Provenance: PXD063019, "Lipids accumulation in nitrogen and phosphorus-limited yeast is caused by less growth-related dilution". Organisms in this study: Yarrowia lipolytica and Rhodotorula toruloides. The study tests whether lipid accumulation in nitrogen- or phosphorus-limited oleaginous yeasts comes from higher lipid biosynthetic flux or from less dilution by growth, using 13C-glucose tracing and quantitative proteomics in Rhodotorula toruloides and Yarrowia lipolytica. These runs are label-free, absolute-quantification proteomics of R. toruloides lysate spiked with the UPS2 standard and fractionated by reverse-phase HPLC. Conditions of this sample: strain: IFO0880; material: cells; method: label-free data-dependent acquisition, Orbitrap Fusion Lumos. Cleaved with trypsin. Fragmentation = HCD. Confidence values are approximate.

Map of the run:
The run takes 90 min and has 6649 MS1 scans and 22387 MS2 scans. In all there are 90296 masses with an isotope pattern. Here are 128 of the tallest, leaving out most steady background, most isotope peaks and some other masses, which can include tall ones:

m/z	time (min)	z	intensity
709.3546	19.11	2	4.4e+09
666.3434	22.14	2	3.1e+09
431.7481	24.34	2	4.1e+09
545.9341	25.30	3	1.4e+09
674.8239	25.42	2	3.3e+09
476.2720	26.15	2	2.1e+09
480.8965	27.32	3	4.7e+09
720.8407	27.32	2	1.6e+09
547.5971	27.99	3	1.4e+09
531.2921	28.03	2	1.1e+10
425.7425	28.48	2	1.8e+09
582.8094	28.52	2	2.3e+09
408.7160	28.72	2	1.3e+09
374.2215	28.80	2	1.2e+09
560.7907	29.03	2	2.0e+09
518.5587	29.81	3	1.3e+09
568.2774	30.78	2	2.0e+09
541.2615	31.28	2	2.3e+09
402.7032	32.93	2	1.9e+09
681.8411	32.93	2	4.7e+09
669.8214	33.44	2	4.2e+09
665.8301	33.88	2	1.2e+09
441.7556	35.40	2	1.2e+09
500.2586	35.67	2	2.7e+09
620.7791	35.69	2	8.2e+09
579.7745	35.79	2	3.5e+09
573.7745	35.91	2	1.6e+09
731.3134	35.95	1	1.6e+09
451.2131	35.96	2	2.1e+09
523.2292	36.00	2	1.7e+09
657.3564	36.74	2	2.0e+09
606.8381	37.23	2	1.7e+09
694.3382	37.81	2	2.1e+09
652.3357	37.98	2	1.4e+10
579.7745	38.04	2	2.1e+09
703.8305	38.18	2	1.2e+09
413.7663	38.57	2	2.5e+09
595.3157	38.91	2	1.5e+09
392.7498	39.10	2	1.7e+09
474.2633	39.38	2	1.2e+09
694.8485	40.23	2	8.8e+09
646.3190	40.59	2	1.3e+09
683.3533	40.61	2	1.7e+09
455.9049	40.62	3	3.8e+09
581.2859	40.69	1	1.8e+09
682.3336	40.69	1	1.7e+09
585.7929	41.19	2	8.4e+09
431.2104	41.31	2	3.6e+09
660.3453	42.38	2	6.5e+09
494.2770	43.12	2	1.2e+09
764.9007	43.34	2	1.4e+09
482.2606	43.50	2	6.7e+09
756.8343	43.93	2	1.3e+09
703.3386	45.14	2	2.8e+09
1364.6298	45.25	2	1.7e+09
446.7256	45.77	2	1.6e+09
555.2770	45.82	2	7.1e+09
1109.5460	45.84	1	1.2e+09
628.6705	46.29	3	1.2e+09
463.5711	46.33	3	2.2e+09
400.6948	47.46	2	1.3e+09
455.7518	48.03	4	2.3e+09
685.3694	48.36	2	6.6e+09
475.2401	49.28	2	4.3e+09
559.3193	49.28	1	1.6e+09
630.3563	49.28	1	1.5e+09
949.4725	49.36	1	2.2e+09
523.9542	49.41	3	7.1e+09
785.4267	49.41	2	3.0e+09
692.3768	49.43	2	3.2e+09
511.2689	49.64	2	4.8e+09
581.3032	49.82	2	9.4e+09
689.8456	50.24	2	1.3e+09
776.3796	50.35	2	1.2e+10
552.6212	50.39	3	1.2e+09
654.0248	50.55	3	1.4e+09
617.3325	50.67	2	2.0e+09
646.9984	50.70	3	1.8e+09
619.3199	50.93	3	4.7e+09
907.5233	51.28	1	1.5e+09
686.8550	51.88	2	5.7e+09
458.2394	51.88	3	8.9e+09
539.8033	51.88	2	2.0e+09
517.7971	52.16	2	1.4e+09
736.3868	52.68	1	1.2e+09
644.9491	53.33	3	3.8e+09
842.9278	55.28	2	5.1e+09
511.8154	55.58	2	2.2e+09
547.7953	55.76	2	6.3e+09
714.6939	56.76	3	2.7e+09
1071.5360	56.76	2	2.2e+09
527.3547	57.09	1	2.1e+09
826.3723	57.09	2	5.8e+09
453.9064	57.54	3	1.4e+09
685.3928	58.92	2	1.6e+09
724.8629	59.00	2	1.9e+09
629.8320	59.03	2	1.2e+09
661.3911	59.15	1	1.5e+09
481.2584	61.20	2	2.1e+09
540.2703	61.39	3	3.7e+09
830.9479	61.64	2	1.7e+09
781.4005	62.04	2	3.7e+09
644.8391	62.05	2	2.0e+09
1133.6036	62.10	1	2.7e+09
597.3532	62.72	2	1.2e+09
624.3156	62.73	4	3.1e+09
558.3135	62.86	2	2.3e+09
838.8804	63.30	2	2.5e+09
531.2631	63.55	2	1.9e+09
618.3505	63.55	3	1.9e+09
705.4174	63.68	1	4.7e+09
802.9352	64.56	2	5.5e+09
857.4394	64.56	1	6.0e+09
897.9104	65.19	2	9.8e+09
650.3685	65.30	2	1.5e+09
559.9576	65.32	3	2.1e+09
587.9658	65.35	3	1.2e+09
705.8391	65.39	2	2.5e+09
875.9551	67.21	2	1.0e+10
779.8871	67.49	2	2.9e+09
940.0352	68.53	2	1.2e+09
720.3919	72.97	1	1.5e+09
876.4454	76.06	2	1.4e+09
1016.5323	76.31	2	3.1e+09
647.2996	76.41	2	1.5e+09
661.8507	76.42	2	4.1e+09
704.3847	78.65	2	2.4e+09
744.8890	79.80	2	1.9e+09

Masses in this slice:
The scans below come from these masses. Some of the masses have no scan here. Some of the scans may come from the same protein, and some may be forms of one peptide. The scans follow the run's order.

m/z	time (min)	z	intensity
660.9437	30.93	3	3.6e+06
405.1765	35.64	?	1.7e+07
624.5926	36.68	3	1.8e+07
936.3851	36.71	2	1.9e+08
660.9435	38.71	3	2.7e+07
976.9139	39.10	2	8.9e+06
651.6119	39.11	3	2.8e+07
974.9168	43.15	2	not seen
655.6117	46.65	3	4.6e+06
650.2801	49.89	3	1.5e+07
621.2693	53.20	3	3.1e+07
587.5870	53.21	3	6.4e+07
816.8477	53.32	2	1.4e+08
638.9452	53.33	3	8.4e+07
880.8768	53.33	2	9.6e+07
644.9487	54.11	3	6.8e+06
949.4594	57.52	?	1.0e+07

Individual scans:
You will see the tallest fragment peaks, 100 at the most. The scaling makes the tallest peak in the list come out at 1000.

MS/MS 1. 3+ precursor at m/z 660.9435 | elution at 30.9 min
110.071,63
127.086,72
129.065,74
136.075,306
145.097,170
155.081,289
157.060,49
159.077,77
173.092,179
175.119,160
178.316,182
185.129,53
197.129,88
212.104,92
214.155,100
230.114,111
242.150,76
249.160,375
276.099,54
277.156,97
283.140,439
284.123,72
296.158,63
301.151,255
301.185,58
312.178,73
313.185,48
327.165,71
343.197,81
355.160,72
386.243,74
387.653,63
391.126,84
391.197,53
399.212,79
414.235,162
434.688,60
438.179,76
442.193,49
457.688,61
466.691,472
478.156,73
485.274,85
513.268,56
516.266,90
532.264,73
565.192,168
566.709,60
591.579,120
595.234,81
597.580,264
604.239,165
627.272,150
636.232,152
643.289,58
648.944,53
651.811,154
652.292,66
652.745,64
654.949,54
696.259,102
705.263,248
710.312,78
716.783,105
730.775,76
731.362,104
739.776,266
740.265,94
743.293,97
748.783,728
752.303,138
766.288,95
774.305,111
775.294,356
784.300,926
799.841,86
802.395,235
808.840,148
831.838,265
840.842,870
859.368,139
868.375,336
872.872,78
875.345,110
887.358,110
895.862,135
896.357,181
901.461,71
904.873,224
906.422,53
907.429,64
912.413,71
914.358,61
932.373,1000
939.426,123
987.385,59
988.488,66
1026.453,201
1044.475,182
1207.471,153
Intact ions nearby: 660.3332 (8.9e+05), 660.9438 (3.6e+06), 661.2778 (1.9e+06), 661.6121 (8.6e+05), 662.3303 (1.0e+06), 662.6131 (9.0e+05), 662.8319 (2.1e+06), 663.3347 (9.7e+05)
Proposed sequence: ATQLASSDGW[+31.9898]GTM[+15.9949]C[+125.0477]SHR
Confidence: fairly high, 90%
Identified fragments: immonium H at 110.071, a2+ at 145.097, b2-H2O+ at 155.081, int AS at 159.077, b2+ at 173.092, y1+ at 175.119, int LA at 185.129, int TQ-H2O at 212.104, int QL-CO at 214.155, int TQ at 230.114, int QL at 242.150, int GW[+31.9898] at 276.099, b3-H2O+ at 283.140, b3-NH3+ at 284.123, b3+ at 301.151, y2+ at 312.178, int QLA at 313.185, int TQL at 343.197, a4+ at 386.243, y5++ at 387.653, int DGW[+31.9898] at 391.126, y3+ at 399.212, b4+ at 414.235, y7-CH4SO++ at 434.688, y6++ at 438.179, y7-H2O++ at 457.688, y7++ at 466.691, int SDGW[+31.9898] at 478.156, b5+ at 485.274, y9-H2O++ at 595.234, y9++ at 604.239, y4+ at 627.272, y10-H2O++ at 652.745, precursor-H2O+++ at 654.949, y11-H2O++ at 696.259, y11++ at 705.263, y12-CH4SO++ at 716.783, y12-H2O++ at 739.776, y12-NH3++ at 740.265, y12++ at 748.783, y13-CH4SO++ at 752.303, y5+ at 774.305, y13-H2O++ at 775.294, y13++ at 784.300, y14-CH4SO++ at 808.840, y14-H2O++ at 831.838, y14++ at 840.842, y7-CH4SO+ at 868.375, y15-CH4SO++ at 872.872, y6+ at 875.345, y15-H2O++ at 895.862, y15-NH3++ at 896.357, y15++ at 904.873, y7-H2O+ at 914.358, y7+ at 932.373, y9+ at 1207.471

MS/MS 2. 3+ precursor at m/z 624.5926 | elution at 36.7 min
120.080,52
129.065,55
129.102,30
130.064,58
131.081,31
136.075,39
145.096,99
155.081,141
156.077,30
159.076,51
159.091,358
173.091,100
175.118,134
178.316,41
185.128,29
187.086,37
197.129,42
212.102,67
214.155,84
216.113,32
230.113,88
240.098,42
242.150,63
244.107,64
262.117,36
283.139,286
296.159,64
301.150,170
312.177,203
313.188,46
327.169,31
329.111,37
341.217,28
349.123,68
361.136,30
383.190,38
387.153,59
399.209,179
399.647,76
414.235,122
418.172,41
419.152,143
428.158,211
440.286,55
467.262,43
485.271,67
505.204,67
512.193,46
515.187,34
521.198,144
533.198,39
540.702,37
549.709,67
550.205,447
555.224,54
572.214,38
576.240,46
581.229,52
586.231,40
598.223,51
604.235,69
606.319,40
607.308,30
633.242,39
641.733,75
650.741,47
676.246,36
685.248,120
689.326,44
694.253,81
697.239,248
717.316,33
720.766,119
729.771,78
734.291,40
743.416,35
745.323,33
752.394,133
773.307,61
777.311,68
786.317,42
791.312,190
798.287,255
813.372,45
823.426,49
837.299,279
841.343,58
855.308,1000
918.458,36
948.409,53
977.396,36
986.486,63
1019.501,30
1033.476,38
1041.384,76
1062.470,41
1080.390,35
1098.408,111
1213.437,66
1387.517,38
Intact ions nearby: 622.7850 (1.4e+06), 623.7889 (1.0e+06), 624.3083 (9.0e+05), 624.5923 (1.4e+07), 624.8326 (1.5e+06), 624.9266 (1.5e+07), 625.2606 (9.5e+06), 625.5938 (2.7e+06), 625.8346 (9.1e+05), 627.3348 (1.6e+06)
Compared with scan 1, this peptide measures about 109.05 Da lighter. The peaks in common include scan 1's b2+, b3+, b4+, b5+, y1+, y2+ and y3+. Shifted by that mass, divided by the ion's charge: that scan's y9+ to 1098.408, y9++ to 549.709, y11++ to 650.741, y12++ to 694.253, y13++ to 729.771.
Proposed sequence: ATQLASSDGWGTM[+15.9949]C[+47.9847]SHR
Confidence: fairly high, 90%
Identified fragments: int AS-CO at 131.081, a2+ at 145.096, b2-H2O+ at 155.081, int AS at 159.076, immonium W at 159.091, b2+ at 173.091, y1+ at 175.118, int LA at 185.128, int TQ-H2O at 212.102, int QL-CO at 214.155, int GW-CO at 216.113, int TQ at 230.113, int QL at 242.150, int GW at 244.107, b3-H2O+ at 283.139, b3+ at 301.150, y2+ at 312.177, int QLA at 313.188, y5++ at 349.123, int ASSD at 361.136, y3+ at 399.209, y6++ at 399.647, b4+ at 414.235, y7-H2O++ at 419.152, y7++ at 428.158, b5-H2O+ at 467.262, b5+ at 485.271, y8-H2O++ at 512.193, y8++ at 521.198, y9-H2O++ at 540.702, y9++ at 549.709, y4+ at 550.205, y5-CH4SO+ at 633.242, y11-H2O++ at 641.733, y11++ at 650.741, y12-H2O++ at 685.248, y12++ at 694.253, y5+ at 697.239, y13-H2O++ at 720.766, y13++ at 729.771, y6-CH4SO+ at 734.291, y14-H2O++ at 777.311, y14++ at 786.317, y7-CH4SO+ at 791.312, y6+ at 798.287, b9-H2O+ at 813.372, y7-H2O+ at 837.299, y15-H2O++ at 841.343, y7+ at 855.308, y8+ at 1041.384, y9-H2O+ at 1080.390, y9+ at 1098.408, y10+ at 1213.437

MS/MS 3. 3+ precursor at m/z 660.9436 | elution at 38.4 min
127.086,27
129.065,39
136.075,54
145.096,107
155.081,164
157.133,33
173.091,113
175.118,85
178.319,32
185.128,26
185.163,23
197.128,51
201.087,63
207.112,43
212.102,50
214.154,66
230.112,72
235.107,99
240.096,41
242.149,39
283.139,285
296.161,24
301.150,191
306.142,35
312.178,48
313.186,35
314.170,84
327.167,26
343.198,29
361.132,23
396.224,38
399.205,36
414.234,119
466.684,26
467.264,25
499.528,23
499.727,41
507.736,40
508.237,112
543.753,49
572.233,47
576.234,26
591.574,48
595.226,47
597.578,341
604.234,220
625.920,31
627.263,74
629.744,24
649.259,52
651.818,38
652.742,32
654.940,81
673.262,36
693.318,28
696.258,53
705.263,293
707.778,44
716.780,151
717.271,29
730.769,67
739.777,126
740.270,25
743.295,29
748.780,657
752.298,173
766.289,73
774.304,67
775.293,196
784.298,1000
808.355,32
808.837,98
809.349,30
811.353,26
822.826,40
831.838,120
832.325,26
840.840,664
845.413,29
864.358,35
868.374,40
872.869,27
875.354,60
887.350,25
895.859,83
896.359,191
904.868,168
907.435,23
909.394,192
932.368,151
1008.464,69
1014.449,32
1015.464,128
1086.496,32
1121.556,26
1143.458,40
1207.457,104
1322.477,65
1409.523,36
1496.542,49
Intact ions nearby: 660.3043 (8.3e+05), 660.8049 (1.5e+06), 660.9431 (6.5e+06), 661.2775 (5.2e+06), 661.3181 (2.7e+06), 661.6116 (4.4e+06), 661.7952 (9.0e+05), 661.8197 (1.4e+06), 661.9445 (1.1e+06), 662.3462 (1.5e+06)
The same precursor as scan 1, but 8 min later. The peaks in common include that scan's y7++, y9+, y9++, y11++, y12++, y13++, y14++ and y15++.
Proposed sequence: ATQLASSDGW[+31.9898]GTM[+15.9949]C[+125.0477]SHR
Confidence: fairly high, 90%
Identified fragments: a2+ at 145.096, b2-H2O+ at 155.081, int LA-CO at 157.133, b2+ at 173.091, y1+ at 175.118, int LA at 185.128, int TQ-H2O at 212.102, int QL-CO at 214.154, int TQ at 230.112, int QL at 242.149, b3-H2O+ at 283.139, b3+ at 301.150, y2+ at 312.178, int QLA at 313.186, int TQL at 343.198, int ASSD at 361.132, b4-H2O+ at 396.224, y3+ at 399.205, b4+ at 414.234, y7++ at 466.684, b5-H2O+ at 467.264, y9-CH4SO++ at 572.233, y9-H2O++ at 595.226, y9++ at 604.234, y4+ at 627.263, y10-H2O++ at 652.742, precursor-H2O+++ at 654.940, y11-CH4SO++ at 673.262, y11-H2O++ at 696.258, y11++ at 705.263, y12-CH4SO++ at 716.780, y12-H2O++ at 739.777, y12-NH3++ at 740.270, y12++ at 748.780, y13-CH4SO++ at 752.298, y5+ at 774.304, y13-H2O++ at 775.293, y13++ at 784.298, y14-CH4SO++ at 808.837, y6-CH4SO+ at 811.353, y14-H2O++ at 831.838, y14-NH3++ at 832.325, y14++ at 840.840, y7-CH4SO+ at 868.374, y15-CH4SO++ at 872.869, y6+ at 875.354, y15-H2O++ at 895.859, y15-NH3++ at 896.359, y15++ at 904.868, y7+ at 932.368, y9-CH4SO+ at 1143.458, y9+ at 1207.457, y10+ at 1322.477, y11+ at 1409.523, y12+ at 1496.542

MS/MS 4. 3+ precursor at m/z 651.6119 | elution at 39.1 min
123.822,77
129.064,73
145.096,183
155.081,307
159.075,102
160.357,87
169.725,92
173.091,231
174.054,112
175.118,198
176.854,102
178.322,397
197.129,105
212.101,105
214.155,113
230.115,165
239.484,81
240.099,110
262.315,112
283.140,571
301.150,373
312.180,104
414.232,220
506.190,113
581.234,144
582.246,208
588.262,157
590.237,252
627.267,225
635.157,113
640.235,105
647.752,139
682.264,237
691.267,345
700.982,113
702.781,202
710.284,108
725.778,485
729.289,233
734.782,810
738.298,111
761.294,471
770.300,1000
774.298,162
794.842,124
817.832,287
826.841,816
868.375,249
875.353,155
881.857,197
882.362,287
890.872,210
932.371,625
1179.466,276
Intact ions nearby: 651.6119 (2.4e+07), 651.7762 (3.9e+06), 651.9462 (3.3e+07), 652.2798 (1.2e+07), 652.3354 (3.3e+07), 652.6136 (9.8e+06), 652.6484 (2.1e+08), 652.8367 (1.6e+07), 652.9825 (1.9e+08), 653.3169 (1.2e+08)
Relative to scan 1, this peptide measures about 27.99 Da lighter. Recurring here: that scan's b3+, b4+, y1+, y2+, y4+, y5+, y6+ and y7+. Shifted by that mass, divided by the ion's charge: that scan's y9+ to 1179.466, y9++ to 590.237, y11++ to 691.267, y12++ to 734.782, y13++ to 770.300.
Proposed sequence: ATQLASSDGW[+3.9949]GTM[+15.9949]C[+125.0477]SHR
Confidence: fairly high, 85%
Identified fragments: a2+ at 145.096, b2-H2O+ at 155.081, int AS at 159.075, b2+ at 173.091, y1+ at 175.118, int TQ-H2O at 212.101, int TQ at 230.115, b3-H2O+ at 283.140, b3+ at 301.150, y2+ at 312.180, b4+ at 414.232, y9-H2O++ at 581.234, y9++ at 590.237, y4+ at 627.267, y10++ at 647.752, y11-H2O++ at 682.264, y11++ at 691.267, y12-CH4SO++ at 702.781, y12-H2O++ at 725.778, y12++ at 734.782, y13-CH4SO++ at 738.298, y13-H2O++ at 761.294, y13++ at 770.300, y5+ at 774.298, y14-CH4SO++ at 794.842, y14-H2O++ at 817.832, y14++ at 826.841, y7-CH4SO+ at 868.375, y6+ at 875.353, y15-NH3++ at 882.362, y15++ at 890.872, y7+ at 932.371, y9+ at 1179.466

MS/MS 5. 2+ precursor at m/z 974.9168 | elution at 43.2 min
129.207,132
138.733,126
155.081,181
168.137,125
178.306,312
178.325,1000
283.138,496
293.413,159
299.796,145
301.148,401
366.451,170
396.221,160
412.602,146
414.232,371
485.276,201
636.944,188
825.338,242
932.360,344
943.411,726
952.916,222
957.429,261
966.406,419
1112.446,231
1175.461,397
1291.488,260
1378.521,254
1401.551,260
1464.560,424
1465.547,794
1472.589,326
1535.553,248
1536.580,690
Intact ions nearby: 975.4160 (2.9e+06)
Against scan 4, this peptide measures about 3.99 Da lighter. Shared peaks include scan 4's b3+, b4+ and y7+. Moved by the same mass: that scan's y9+ to 1175.461.
Proposed sequence: ATQLASSDGWGTM[+15.9949]C[+125.0477]SHR
Confidence: fairly high, 90%
Identified fragments: b2-H2O+ at 155.081, b3-H2O+ at 283.138, b3+ at 301.148, b4-H2O+ at 396.221, b4+ at 414.232, b5+ at 485.276, y7+ at 932.360, precursor-NH3++ at 966.406, y9+ at 1175.461, y12+ at 1464.560

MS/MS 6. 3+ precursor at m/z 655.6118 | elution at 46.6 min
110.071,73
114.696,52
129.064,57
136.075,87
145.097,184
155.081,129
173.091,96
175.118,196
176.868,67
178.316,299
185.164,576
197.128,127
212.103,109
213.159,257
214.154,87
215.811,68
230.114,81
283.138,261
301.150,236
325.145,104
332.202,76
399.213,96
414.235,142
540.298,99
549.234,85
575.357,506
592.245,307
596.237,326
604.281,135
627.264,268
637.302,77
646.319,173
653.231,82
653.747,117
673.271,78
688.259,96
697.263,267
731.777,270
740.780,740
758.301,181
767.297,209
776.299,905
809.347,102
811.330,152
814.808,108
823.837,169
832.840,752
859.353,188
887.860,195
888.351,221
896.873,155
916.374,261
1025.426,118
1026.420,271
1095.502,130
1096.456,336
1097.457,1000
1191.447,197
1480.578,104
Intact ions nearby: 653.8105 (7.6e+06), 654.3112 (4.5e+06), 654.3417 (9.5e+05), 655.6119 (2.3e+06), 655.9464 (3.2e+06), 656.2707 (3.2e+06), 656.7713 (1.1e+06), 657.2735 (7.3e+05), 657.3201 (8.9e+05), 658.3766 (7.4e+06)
Relative to scan 1, the neutral mass is about 16.00 Da lighter. Recurring here: scan 1's b2+, b3+, b4+, y1+, y3+ and y4+. Moved by the same mass, divided by the ion's charge: that scan's y5+ to 758.301, y6+ to 859.353, y7+ to 916.374, y9++ to 596.237, y11++ to 697.263.
Proposed sequence: ATQLASSDGW[+31.9898]GTMC[+125.0477]SHR
Confidence: fairly high, 90%
Identified fragments: immonium H at 110.071, a2+ at 145.097, b2-H2O+ at 155.081, b2+ at 173.091, y1+ at 175.118, int TQ-H2O at 212.103, int TQ at 230.114, b3-H2O+ at 283.138, b3+ at 301.150, y3+ at 399.213, b4+ at 414.235, y9++ at 596.237, y4+ at 627.264, y10++ at 653.747, y11-H2O++ at 688.259, y11++ at 697.263, y12-H2O++ at 731.777, y12++ at 740.780, y5+ at 758.301, y13-H2O++ at 767.297, y13++ at 776.299, y14-H2O++ at 823.837, y14++ at 832.840, y6+ at 859.353, y15-H2O++ at 887.860, y15-NH3++ at 888.351, y15++ at 896.873, y7+ at 916.374, y9+ at 1191.447, y12+ at 1480.578

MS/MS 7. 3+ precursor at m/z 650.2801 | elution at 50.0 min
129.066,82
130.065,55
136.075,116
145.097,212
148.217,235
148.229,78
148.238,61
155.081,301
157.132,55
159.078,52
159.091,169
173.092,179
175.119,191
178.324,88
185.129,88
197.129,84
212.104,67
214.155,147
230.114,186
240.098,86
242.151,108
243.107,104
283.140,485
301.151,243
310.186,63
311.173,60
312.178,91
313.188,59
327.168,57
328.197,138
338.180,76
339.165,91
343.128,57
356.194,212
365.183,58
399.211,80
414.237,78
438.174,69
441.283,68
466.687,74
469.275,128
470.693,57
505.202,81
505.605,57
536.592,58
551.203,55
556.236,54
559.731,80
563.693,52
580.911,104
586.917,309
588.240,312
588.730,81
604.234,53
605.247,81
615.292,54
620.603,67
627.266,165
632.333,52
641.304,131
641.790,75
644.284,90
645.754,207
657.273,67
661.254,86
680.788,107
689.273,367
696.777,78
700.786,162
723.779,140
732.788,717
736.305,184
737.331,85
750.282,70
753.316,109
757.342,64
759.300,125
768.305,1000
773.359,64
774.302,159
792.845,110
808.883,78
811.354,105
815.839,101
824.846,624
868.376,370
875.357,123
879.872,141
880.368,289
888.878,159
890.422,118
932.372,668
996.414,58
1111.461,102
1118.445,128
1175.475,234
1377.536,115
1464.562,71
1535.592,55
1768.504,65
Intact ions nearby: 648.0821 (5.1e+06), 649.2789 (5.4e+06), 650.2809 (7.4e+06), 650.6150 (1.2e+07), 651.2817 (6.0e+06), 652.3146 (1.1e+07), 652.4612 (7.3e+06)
The same neutral mass as scan 5, in a different charge state, but 7 min later. Shared peaks include scan 5's b3+, b4+, y7+, y9+ and y12+.
Proposed sequence: ATQLASSDGWGTM[+15.9949]C[+125.0477]SHR
Confidence: high, 99%
Identified fragments: a2+ at 145.097, b2-H2O+ at 155.081, int LA-CO at 157.132, int AS at 159.078, immonium W at 159.091, b2+ at 173.092, y1+ at 175.119, int LA at 185.129, int TQ-H2O at 212.104, int QL-CO at 214.155, int TQ at 230.114, int QL at 242.151, b3-H2O+ at 283.140, b3+ at 301.151, y2+ at 312.178, int QLA at 313.188, y3+ at 399.211, b4+ at 414.237, y6++ at 438.174, y7++ at 466.687, y8++ at 559.731, y9++ at 588.240, y4+ at 627.266, precursor-H2O+++ at 644.284, y10++ at 645.754, y11-CH4SO++ at 657.273, y11++ at 689.273, y12-CH4SO++ at 700.786, y12-H2O++ at 723.779, y12++ at 732.788, y13-CH4SO++ at 736.305, b8-NH3+ at 757.342, y13-H2O++ at 759.300, y13++ at 768.305, y5+ at 774.302, y14-CH4SO++ at 792.845, y6-CH4SO+ at 811.354, y14-H2O++ at 815.839, y14++ at 824.846, y7-CH4SO+ at 868.376, y6+ at 875.357, y15-H2O++ at 879.872, y15-NH3++ at 880.368, y15++ at 888.878, y7+ at 932.372, y8+ at 1118.445, y9+ at 1175.475, y11+ at 1377.536, y12+ at 1464.562, y13+ at 1535.592

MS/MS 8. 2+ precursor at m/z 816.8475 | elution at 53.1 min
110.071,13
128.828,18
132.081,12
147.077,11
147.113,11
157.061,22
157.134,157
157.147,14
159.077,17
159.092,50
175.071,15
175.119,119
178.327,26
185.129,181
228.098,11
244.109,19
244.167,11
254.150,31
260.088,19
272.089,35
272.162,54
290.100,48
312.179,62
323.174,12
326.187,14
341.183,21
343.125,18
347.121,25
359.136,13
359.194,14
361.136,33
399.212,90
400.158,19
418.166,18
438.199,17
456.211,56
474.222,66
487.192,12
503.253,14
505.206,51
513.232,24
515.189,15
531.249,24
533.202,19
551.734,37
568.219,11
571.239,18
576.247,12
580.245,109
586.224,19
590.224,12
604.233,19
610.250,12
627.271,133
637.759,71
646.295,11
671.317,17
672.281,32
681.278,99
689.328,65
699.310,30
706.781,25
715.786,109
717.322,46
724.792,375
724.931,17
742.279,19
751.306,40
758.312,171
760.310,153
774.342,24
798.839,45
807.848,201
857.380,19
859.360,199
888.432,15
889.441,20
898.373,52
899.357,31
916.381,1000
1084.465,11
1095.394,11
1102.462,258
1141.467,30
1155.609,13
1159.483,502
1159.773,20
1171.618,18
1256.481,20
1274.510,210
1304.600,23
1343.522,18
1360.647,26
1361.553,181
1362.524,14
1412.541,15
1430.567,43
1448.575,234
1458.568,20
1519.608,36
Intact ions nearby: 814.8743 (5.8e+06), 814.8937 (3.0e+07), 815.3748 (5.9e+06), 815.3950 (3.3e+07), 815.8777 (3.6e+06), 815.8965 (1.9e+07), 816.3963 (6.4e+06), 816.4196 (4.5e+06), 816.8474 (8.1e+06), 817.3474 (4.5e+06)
Relative to scan 7, the neutral mass is about 316.14 Da lighter. Recurring here: that scan's y1+, y2+, y3+ and y4+.
Proposed sequence: LASSDGWGTMC[+125.0477]SHR
Confidence: high, 99%
Identified fragments: immonium H at 110.071, int SS-CO at 147.077, int SS-H2O at 157.061, a2+ at 157.134, int AS at 159.077, immonium W at 159.092, int SS at 175.071, y1+ at 175.119, b2+ at 185.129, int GW at 244.109, a3+ at 244.167, b3-H2O+ at 254.150, int SDG at 260.088, int SSD-H2O at 272.089, b3+ at 272.162, int SSD at 290.100, y2+ at 312.179, b4-H2O+ at 341.183, int SSDG at 347.121, int DGW at 359.136, b4+ at 359.194, int ASSD at 361.136, y3+ at 399.212, b5-H2O+ at 456.211, b5+ at 474.222, b6-H2O+ at 513.232, b6+ at 531.249, y8++ at 551.734, y9-H2O++ at 571.239, y9++ at 580.245, y4-NH3+ at 610.250, y4+ at 627.271, y10++ at 637.759, y11++ at 681.278, a7+ at 689.328, b7-H2O+ at 699.310, y12-H2O++ at 715.786, b7+ at 717.322, y12++ at 724.792, y13-H2O++ at 751.306, y5+ at 758.312, y13++ at 760.310, b8+ at 774.342, precursor-H2O++ at 807.848, b9-H2O+ at 857.380, y6+ at 859.360, y7-H2O+ at 898.373, y7-NH3+ at 899.357, y7+ at 916.381, y8+ at 1102.462, y9-H2O+ at 1141.467, y9+ at 1159.483, y10+ at 1274.510, y11-H2O+ at 1343.522, y11+ at 1361.553, y12-H2O+ at 1430.567, y12+ at 1448.575, y13+ at 1519.608

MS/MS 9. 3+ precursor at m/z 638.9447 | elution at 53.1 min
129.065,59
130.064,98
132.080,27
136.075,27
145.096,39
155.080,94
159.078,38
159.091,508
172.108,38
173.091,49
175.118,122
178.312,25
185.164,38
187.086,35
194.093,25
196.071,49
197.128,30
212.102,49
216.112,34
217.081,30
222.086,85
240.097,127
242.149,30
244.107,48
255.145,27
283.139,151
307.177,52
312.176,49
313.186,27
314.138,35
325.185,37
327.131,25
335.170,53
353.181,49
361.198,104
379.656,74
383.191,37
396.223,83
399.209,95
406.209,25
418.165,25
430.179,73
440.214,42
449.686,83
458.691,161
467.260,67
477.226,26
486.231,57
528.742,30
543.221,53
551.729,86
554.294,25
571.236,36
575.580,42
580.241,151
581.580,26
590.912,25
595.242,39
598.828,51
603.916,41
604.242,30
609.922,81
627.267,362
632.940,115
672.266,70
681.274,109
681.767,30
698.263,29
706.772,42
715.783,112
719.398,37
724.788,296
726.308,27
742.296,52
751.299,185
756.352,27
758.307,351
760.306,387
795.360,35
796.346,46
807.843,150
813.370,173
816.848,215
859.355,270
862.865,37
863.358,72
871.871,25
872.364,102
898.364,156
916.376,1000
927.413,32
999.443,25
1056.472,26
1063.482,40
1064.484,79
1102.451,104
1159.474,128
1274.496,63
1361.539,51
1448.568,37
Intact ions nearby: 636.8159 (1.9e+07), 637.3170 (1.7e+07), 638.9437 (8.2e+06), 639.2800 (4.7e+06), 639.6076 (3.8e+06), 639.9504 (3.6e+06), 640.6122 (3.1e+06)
Proposed sequence: AT[-18.0106]QLASSDGWGTMC[+125.0477]SHR
Confidence: very low, 25%
Identified fragments: b2+ at 155.080, int AS at 159.078, immonium W at 159.091, y1+ at 175.118, int T[-18.0106]Q-H2O at 194.093, int T[-18.0106]Q at 212.102, int GW-CO at 216.112, int QL at 242.149, int GW at 244.107, a3+ at 255.145, b3+ at 283.139, int T[-18.0106]QL-H2O at 307.177, y2+ at 312.176, int QLA at 313.186, y4++ at 314.138, int T[-18.0106]QL at 325.185, y5++ at 379.656, b4+ at 396.223, y3+ at 399.209, y6++ at 430.179, y7-H2O++ at 449.686, y7++ at 458.691, b5+ at 467.260, y8-NH3++ at 543.221, y8++ at 551.729, b6+ at 554.294, y9-H2O++ at 571.236, y9++ at 580.241, y4+ at 627.267, precursor-H2O+++ at 632.940, y11-H2O++ at 672.266, y11++ at 681.274, y12-H2O++ at 715.783, y12++ at 724.788, y13-H2O++ at 751.299, b8+ at 756.352, y5+ at 758.307, y13++ at 760.306, b9-H2O+ at 795.360, b9-NH3+ at 796.346, y14-H2O++ at 807.843, b9+ at 813.370, y14++ at 816.848, y6+ at 859.355, y15-H2O++ at 871.871, y15-NH3++ at 872.364, y7-H2O+ at 898.364, y7+ at 916.376, b10+ at 999.443, b11+ at 1056.472, y8+ at 1102.451, y9+ at 1159.474, y10+ at 1274.496, y11+ at 1361.539, y12+ at 1448.568

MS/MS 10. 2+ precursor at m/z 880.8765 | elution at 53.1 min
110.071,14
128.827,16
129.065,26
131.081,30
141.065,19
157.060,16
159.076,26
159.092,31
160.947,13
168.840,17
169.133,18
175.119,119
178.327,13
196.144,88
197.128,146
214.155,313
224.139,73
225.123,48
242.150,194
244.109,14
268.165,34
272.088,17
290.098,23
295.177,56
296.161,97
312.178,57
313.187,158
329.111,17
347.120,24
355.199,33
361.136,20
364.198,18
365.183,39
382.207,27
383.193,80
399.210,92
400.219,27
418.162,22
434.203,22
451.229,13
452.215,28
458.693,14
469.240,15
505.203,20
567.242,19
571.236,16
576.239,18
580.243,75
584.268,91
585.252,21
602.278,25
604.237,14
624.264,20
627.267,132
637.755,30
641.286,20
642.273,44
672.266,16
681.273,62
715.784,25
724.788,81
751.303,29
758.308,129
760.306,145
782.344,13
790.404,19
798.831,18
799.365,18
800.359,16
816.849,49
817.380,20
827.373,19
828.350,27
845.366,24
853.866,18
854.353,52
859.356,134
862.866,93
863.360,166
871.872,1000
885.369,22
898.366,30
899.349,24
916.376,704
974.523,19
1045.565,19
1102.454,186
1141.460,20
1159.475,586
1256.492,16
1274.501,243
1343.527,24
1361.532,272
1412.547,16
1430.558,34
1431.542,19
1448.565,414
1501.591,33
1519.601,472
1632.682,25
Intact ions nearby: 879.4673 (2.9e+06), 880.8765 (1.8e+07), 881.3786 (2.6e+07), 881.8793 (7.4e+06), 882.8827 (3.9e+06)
Relative to scan 8, the neutral mass is about 128.06 Da heavier. The two peak together, so the shorter may have broken off the longer in the ion source. Recurring here: that scan's y10+, y10++, y11+, y11++, y12+, y12++, y13+ and y13++. Moved by the same mass: that scan's b2+ to 313.187 (b3+ here), b3+ to 400.219 (b4+ here), b5+ to 602.278 (b6+ here).
Proposed sequence: QLASSDGWGTMC[+125.0477]SHR
Confidence: high, 99%
Identified fragments: immonium H at 110.071, int AS-CO at 131.081, int AS-H2O at 141.065, int AS at 159.076, immonium W at 159.092, y1+ at 175.119, a2+ at 214.155, b2-H2O+ at 224.139, b2-NH3+ at 225.123, b2+ at 242.150, int GW at 244.109, int SSD-H2O at 272.088, int SSD at 290.098, b3-H2O+ at 295.177, b3-NH3+ at 296.161, y2+ at 312.178, b3+ at 313.187, int SSDG at 347.120, int ASSD at 361.136, b4-H2O+ at 382.207, b4-NH3+ at 383.193, y3+ at 399.210, b4+ at 400.219, y7++ at 458.693, b5-H2O+ at 469.240, y9-H2O++ at 571.236, y9++ at 580.243, b6-H2O+ at 584.268, b6-NH3+ at 585.252, b6+ at 602.278, y4+ at 627.267, y10++ at 637.755, b7-H2O+ at 641.286, b7-NH3+ at 642.273, y11-H2O++ at 672.266, y11++ at 681.273, y12-H2O++ at 715.784, y12++ at 724.788, y13-H2O++ at 751.303, y5+ at 758.308, y13++ at 760.306, y14++ at 816.849, b8-H2O+ at 827.373, b8-NH3+ at 828.350, y6+ at 859.356, precursor-H2O++ at 871.872, b9-NH3+ at 885.369, y7-H2O+ at 898.366, y7-NH3+ at 899.349, y7+ at 916.376, y8+ at 1102.454, y9-H2O+ at 1141.460, y9+ at 1159.475, y10-H2O+ at 1256.492, y10+ at 1274.501, y11-H2O+ at 1343.527, y11+ at 1361.532, y12-H2O+ at 1430.558, y12+ at 1448.565, y13-H2O+ at 1501.591, y13+ at 1519.601, y14+ at 1632.682

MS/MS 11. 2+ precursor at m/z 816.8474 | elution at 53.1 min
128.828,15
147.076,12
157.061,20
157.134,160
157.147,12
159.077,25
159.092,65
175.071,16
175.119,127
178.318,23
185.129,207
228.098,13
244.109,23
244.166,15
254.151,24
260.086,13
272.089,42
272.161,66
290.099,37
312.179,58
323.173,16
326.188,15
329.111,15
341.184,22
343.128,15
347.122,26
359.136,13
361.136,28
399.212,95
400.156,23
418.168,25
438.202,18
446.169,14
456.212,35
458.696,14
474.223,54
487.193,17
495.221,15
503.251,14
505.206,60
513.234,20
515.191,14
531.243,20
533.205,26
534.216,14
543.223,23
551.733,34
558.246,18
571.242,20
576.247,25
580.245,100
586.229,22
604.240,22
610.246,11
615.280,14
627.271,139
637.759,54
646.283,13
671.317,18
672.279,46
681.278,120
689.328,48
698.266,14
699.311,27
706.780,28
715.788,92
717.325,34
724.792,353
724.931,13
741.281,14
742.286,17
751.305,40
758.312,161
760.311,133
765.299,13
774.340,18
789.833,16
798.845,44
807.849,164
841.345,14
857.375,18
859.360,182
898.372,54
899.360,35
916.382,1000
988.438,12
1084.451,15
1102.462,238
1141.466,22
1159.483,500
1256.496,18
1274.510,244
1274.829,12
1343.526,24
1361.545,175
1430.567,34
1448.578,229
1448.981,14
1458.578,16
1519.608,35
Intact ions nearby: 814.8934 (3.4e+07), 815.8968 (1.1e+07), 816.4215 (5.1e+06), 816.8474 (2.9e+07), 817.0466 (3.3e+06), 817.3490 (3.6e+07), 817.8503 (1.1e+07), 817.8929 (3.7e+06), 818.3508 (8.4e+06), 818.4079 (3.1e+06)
The same precursor as scan 8 and at about the same time. Recurring here: scan 8's y10+, y10++, y11+, y11++, y12+, y12++, y13+ and y13++.
Proposed sequence: LASSDGWGTMC[+125.0477]SHR
Confidence: high, 99%
Identified fragments: int SS-CO at 147.076, int SS-H2O at 157.061, a2+ at 157.134, int AS at 159.077, immonium W at 159.092, int SS at 175.071, y1+ at 175.119, b2+ at 185.129, int GW at 244.109, a3+ at 244.166, b3-H2O+ at 254.151, int SSD-H2O at 272.089, b3+ at 272.161, int SSD at 290.099, y2+ at 312.179, b4-H2O+ at 341.184, int SSDG at 347.122, int DGW at 359.136, int ASSD at 361.136, y3+ at 399.212, int SDGW at 446.169, b5-H2O+ at 456.212, y7++ at 458.696, b5+ at 474.223, a6+ at 503.251, b6-H2O+ at 513.234, b6+ at 531.243, y8-NH3++ at 543.223, y8++ at 551.733, y9-H2O++ at 571.242, y9++ at 580.245, y4-NH3+ at 610.246, y4+ at 627.271, y10++ at 637.759, y11++ at 681.278, a7+ at 689.328, b7-H2O+ at 699.311, y12-H2O++ at 715.788, b7+ at 717.325, y12++ at 724.792, y5-NH3+ at 741.281, y13-H2O++ at 751.305, y5+ at 758.312, y13++ at 760.311, b8+ at 774.340, precursor-H2O++ at 807.849, y6-H2O+ at 841.345, b9-H2O+ at 857.375, y6+ at 859.360, y7-H2O+ at 898.372, y7-NH3+ at 899.360, y7+ at 916.382, y8-H2O+ at 1084.451, y8+ at 1102.462, y9-H2O+ at 1141.466, y9+ at 1159.483, y10-H2O+ at 1256.496, y10+ at 1274.510, y11-H2O+ at 1343.526, y11+ at 1361.545, y12-H2O+ at 1430.567, y12+ at 1448.578, b13+ at 1458.578, y13+ at 1519.608

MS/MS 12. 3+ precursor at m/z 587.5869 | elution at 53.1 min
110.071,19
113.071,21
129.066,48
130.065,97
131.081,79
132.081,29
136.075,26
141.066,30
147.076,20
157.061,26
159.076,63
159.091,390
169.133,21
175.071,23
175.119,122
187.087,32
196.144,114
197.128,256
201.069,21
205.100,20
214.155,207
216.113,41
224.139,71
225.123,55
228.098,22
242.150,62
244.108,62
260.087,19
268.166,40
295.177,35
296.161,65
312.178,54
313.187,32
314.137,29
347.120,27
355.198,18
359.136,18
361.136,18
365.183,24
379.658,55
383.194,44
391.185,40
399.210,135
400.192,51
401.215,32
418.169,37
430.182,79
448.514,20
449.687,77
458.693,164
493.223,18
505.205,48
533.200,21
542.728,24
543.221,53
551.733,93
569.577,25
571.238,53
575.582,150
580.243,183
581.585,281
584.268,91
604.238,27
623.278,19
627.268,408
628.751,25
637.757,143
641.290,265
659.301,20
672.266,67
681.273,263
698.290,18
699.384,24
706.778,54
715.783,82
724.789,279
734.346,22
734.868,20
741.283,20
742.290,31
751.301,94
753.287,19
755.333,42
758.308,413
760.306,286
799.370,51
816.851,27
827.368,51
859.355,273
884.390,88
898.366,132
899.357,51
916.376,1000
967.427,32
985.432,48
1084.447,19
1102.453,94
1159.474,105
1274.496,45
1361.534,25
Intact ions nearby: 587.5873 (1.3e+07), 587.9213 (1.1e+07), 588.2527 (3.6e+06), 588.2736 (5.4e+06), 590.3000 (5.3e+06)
The same neutral mass as scan 10, at another charge and at about the same time. Shared peaks include that scan's y9++, y10+, y10++, y11+, y11++, y12++, y13++ and y14++.
Proposed sequence: QLASSDGWGTMC[+125.0477]SHR
Confidence: high, 99%
Identified fragments: immonium H at 110.071, int AS-CO at 131.081, int AS-H2O at 141.066, int SS-CO at 147.076, int SS-H2O at 157.061, int AS at 159.076, immonium W at 159.091, int SS at 175.071, y1+ at 175.119, a2+ at 214.155, int GW-CO at 216.113, b2-H2O+ at 224.139, b2-NH3+ at 225.123, b2+ at 242.150, int GW at 244.108, int SDG at 260.087, b3-H2O+ at 295.177, b3-NH3+ at 296.161, y2+ at 312.178, b3+ at 313.187, y4++ at 314.137, int SSDG at 347.120, int DGW at 359.136, int ASSD at 361.136, y5++ at 379.658, b4-NH3+ at 383.194, y3+ at 399.210, y6++ at 430.182, y7-H2O++ at 449.687, y7++ at 458.693, y8-H2O++ at 542.728, y8-NH3++ at 543.221, y8++ at 551.733, y9-H2O++ at 571.238, y9++ at 580.243, precursor-H2O+++ at 581.585, b6-H2O+ at 584.268, y4+ at 627.268, y10-H2O++ at 628.751, y10++ at 637.757, b7-H2O+ at 641.290, b7+ at 659.301, y11-H2O++ at 672.266, y11++ at 681.273, y12-H2O++ at 715.783, y12++ at 724.789, y5-NH3+ at 741.283, y13-H2O++ at 751.301, y5+ at 758.308, y13++ at 760.306, y14++ at 816.851, b8-H2O+ at 827.368, y6+ at 859.355, b9-H2O+ at 884.390, y7-H2O+ at 898.366, y7-NH3+ at 899.357, y7+ at 916.376, b10-H2O+ at 985.432, y8-H2O+ at 1084.447, y8+ at 1102.453, y9+ at 1159.474, y10+ at 1274.496, y11+ at 1361.534

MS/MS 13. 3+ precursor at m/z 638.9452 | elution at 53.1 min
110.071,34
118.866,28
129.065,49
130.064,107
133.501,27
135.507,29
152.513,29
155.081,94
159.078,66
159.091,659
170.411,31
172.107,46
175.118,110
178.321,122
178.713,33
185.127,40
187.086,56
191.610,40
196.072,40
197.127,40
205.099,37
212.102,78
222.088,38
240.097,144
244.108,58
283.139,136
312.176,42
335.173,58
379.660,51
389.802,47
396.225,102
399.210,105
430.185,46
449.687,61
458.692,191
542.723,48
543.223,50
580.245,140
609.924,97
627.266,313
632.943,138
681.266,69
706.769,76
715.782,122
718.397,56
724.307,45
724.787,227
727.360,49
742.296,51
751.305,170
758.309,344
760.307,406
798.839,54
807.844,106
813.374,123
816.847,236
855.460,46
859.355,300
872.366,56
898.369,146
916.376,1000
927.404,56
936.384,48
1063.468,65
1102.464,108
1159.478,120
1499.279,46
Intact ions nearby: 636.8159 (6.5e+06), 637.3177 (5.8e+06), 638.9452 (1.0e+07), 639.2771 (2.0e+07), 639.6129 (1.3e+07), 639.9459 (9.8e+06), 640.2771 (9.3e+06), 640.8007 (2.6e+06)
Against scan 7, the neutral mass is about 34.00 Da lighter. Shared peaks include scan 7's y1+, y2+, y3+ and y4+.
Proposed sequence: AT[-18.0106]QLASSDGWGTMC[+125.0477]SHR
Confidence: fairly high, 85%
Identified fragments: immonium H at 110.071, b2+ at 155.081, int AS at 159.078, immonium W at 159.091, y1+ at 175.118, int LA at 185.127, int T[-18.0106]Q at 212.102, int GW at 244.108, b3+ at 283.139, y2+ at 312.176, y5++ at 379.660, b4+ at 396.225, y3+ at 399.210, y6++ at 430.185, y7-H2O++ at 449.687, y7++ at 458.692, y8-H2O++ at 542.723, y8-NH3++ at 543.223, y9++ at 580.245, y4+ at 627.266, precursor-H2O+++ at 632.943, y11++ at 681.266, y12-H2O++ at 715.782, y12++ at 724.787, y13-H2O++ at 751.305, y5+ at 758.309, y13++ at 760.307, y14-H2O++ at 807.844, b9+ at 813.374, y14++ at 816.847, y6+ at 859.355, y15-NH3++ at 872.366, y7-H2O+ at 898.369, y7+ at 916.376, y8+ at 1102.464, y9+ at 1159.478

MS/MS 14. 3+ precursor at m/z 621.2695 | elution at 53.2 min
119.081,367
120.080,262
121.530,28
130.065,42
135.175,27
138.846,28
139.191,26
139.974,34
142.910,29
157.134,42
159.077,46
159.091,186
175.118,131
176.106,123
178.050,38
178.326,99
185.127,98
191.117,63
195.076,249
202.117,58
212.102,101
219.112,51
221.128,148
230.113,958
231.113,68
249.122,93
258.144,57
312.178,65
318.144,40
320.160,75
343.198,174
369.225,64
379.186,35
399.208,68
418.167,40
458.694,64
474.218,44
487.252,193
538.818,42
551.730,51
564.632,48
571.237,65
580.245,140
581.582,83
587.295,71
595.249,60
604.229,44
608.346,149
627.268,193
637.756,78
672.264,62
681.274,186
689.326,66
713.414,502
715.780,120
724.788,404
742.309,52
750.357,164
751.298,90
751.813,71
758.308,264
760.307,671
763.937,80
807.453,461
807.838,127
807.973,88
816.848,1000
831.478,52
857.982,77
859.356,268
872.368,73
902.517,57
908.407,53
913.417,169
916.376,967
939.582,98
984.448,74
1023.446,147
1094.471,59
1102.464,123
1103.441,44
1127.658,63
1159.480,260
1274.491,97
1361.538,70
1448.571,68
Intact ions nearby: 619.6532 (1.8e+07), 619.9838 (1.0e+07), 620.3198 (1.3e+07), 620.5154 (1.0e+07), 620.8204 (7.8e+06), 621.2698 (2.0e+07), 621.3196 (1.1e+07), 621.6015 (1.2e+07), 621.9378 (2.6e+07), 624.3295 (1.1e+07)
Compared with scan 12, the neutral mass is about 101.05 Da heavier. The two peak together, so the shorter may have broken off the longer in the ion source. Recurring here: that scan's y9+, y9++, y10++, y11+, y11++, y12++, y13++ and y14++. Moved by the same mass: that scan's b2+ to 343.198 (b3+ here).
Proposed sequence: TQLASSDGWGTMC[+125.0477]SHR
Confidence: high, 99%
Identified fragments: int LA-CO at 157.134, int AS at 159.077, immonium W at 159.091, y1+ at 175.118, int LA at 185.127, a2+ at 202.117, b2-H2O+ at 212.102, b2+ at 230.113, y2+ at 312.178, b3+ at 343.198, y3+ at 399.208, y7++ at 458.694, y8++ at 551.730, y9-H2O++ at 571.237, y9++ at 580.245, y4+ at 627.268, y10++ at 637.756, y11-H2O++ at 672.264, y11++ at 681.274, y12-H2O++ at 715.780, y12++ at 724.788, y13-H2O++ at 751.298, y5+ at 758.308, y13++ at 760.307, y14-H2O++ at 807.838, y14++ at 816.848, y6+ at 859.356, y15-NH3++ at 872.368, y7+ at 916.376, y8+ at 1102.464, y9+ at 1159.480, y11+ at 1361.538, y12+ at 1448.571

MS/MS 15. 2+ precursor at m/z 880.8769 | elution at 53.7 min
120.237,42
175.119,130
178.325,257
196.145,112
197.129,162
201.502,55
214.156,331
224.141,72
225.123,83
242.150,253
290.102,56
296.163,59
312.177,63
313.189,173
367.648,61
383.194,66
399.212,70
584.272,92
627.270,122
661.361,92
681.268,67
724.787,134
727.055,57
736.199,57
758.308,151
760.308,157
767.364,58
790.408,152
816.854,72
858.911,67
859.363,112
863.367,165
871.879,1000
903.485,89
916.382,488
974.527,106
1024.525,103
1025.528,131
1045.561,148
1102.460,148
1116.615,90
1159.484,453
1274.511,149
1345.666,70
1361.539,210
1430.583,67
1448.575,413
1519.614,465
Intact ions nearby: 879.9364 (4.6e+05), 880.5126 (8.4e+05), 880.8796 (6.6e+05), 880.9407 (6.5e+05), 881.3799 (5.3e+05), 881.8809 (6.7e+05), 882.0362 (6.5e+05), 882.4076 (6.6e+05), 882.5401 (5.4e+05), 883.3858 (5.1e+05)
The same neutral mass as scan 12, in a different charge state. Recurring here: scan 12's y8+, y9+, y10+, y11+, y11++, y12++, y13++ and y14++.
Proposed sequence: QLASSDGWGTMC[+125.0477]SHR
Confidence: high, 99%
Identified fragments: y1+ at 175.119, a2+ at 214.156, b2-H2O+ at 224.141, b2-NH3+ at 225.123, b2+ at 242.150, int SSD at 290.102, b3-NH3+ at 296.163, y2+ at 312.177, b3+ at 313.189, b4-NH3+ at 383.194, y3+ at 399.212, b6-H2O+ at 584.272, y4+ at 627.270, y11++ at 681.268, y12++ at 724.787, y5+ at 758.308, y13++ at 760.308, y14++ at 816.854, y6+ at 859.363, precursor-H2O++ at 871.879, y7+ at 916.382, y8+ at 1102.460, y9+ at 1159.484, y10+ at 1274.511, y11+ at 1361.539, y12-H2O+ at 1430.583, y12+ at 1448.575, y13+ at 1519.614

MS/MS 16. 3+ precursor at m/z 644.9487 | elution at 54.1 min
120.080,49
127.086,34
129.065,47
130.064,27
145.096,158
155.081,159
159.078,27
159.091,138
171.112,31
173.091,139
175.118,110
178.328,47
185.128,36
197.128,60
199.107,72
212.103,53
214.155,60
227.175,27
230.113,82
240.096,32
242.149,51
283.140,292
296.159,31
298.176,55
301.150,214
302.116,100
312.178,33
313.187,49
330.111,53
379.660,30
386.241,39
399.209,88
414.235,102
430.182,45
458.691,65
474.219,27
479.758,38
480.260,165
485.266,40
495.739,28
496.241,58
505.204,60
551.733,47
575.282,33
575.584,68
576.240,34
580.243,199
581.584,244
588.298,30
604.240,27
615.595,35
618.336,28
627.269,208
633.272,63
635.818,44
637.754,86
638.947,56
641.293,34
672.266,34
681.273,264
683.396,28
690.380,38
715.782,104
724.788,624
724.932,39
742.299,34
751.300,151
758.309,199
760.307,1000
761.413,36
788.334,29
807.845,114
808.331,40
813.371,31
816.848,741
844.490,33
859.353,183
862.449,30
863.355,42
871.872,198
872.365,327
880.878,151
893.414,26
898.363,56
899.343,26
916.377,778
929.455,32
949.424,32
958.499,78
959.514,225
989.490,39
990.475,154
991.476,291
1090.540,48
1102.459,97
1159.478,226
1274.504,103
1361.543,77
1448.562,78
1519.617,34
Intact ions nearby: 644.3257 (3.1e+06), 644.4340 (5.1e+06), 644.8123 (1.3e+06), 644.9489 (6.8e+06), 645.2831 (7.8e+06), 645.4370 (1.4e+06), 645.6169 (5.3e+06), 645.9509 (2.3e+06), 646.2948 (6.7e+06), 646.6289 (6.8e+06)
Against scan 7, the neutral mass is about 15.99 Da lighter. Shared peaks include that scan's b2+, b3+, b4+, y1+, y2+, y3+ and y4+. Shifted by that mass, divided by the ion's charge: that scan's y5+ to 758.309, y6+ to 859.353, y6++ to 430.182, y7+ to 916.377, y7++ to 458.691.
Proposed sequence: ATQLASSDGWGTMC[+125.0477]SHR
Confidence: high, 99%
Identified fragments: a2+ at 145.096, b2-H2O+ at 155.081, int AS at 159.078, immonium W at 159.091, b2+ at 173.091, y1+ at 175.118, int LA at 185.128, int TQ-H2O at 212.103, int QL-CO at 214.155, int TQ at 230.113, int QL at 242.149, b3-H2O+ at 283.140, b3+ at 301.150, y2+ at 312.178, int QLA at 313.187, y5++ at 379.660, a4+ at 386.241, y3+ at 399.209, b4+ at 414.235, y6++ at 430.182, y7++ at 458.691, b5+ at 485.266, y8++ at 551.733, y9++ at 580.243, y4+ at 627.269, y10++ at 637.754, precursor-H2O+++ at 638.947, y11-H2O++ at 672.266, y11++ at 681.273, y12-H2O++ at 715.782, y12++ at 724.788, y13-H2O++ at 751.300, y5+ at 758.309, y13++ at 760.307, y14-H2O++ at 807.845, y14-NH3++ at 808.331, b9-H2O+ at 813.371, y14++ at 816.848, y6+ at 859.353, y15-H2O++ at 871.872, y15-NH3++ at 872.365, y15++ at 880.878, y7-H2O+ at 898.363, y7-NH3+ at 899.343, y7+ at 916.377, y8+ at 1102.459, y9+ at 1159.478, y10+ at 1274.504, y11+ at 1361.543, y12+ at 1448.562, y13+ at 1519.617

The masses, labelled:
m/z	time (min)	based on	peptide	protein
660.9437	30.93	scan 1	ATQLASSDGW[+31.9898]GTM[+15.9949]C[+125.0477]SHR	phosphopyruvate hydratase (A0A2T0AIZ8)
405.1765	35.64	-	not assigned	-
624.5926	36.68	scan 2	ATQLASSDGWGTM[+15.9949]C[+47.9847]SHR	phosphopyruvate hydratase (A0A2T0AIZ8)
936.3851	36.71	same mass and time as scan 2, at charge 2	ATQLASSDGWGTM[+15.9949]C[+47.9847]SHR	phosphopyruvate hydratase (A0A2T0AIZ8)
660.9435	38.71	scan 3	ATQLASSDGW[+31.9898]GTM[+15.9949]C[+125.0477]SHR	phosphopyruvate hydratase (A0A2T0AIZ8)
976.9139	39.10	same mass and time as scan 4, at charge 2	ATQLASSDGW[+3.9949]GTM[+15.9949]C[+125.0477]SHR	phosphopyruvate hydratase (A0A2T0AIZ8)
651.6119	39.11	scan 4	ATQLASSDGW[+3.9949]GTM[+15.9949]C[+125.0477]SHR	phosphopyruvate hydratase (A0A2T0AIZ8)
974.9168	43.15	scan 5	ATQLASSDGWGTM[+15.9949]C[+125.0477]SHR	phosphopyruvate hydratase (A0A2T0AIZ8)
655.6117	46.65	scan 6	ATQLASSDGW[+31.9898]GTMC[+125.0477]SHR	phosphopyruvate hydratase (A0A2T0AIZ8)
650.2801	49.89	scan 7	ATQLASSDGWGTM[+15.9949]C[+125.0477]SHR	phosphopyruvate hydratase (A0A2T0AIZ8)
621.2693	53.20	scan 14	TQLASSDGWGTMC[+125.0477]SHR	phosphopyruvate hydratase (A0A2T0AIZ8)
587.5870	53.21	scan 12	QLASSDGWGTMC[+125.0477]SHR	phosphopyruvate hydratase (A0A2T0AIZ8)
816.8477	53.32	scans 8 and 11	LASSDGWGTMC[+125.0477]SHR	phosphopyruvate hydratase (A0A2T0AIZ8)
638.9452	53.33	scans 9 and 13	AT[-18.0106]QLASSDGWGTMC[+125.0477]SHR	phosphopyruvate hydratase (A0A2T0AIZ8)
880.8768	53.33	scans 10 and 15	QLASSDGWGTMC[+125.0477]SHR	phosphopyruvate hydratase (A0A2T0AIZ8)
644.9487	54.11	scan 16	ATQLASSDGWGTMC[+125.0477]SHR	phosphopyruvate hydratase (A0A2T0AIZ8)
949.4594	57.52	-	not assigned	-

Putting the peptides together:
- Scans 1, 2, 3, 4, 5, 6, 7, 8, 10, 11, 12, 13, 14, 15 and 16: 4 peptides of phosphopyruvate hydratase (AAT19DRAFT_9037, A0A2T0AIZ8). These scans cover residues 385-401 of its 473 residues. Scan 9 may belong here too.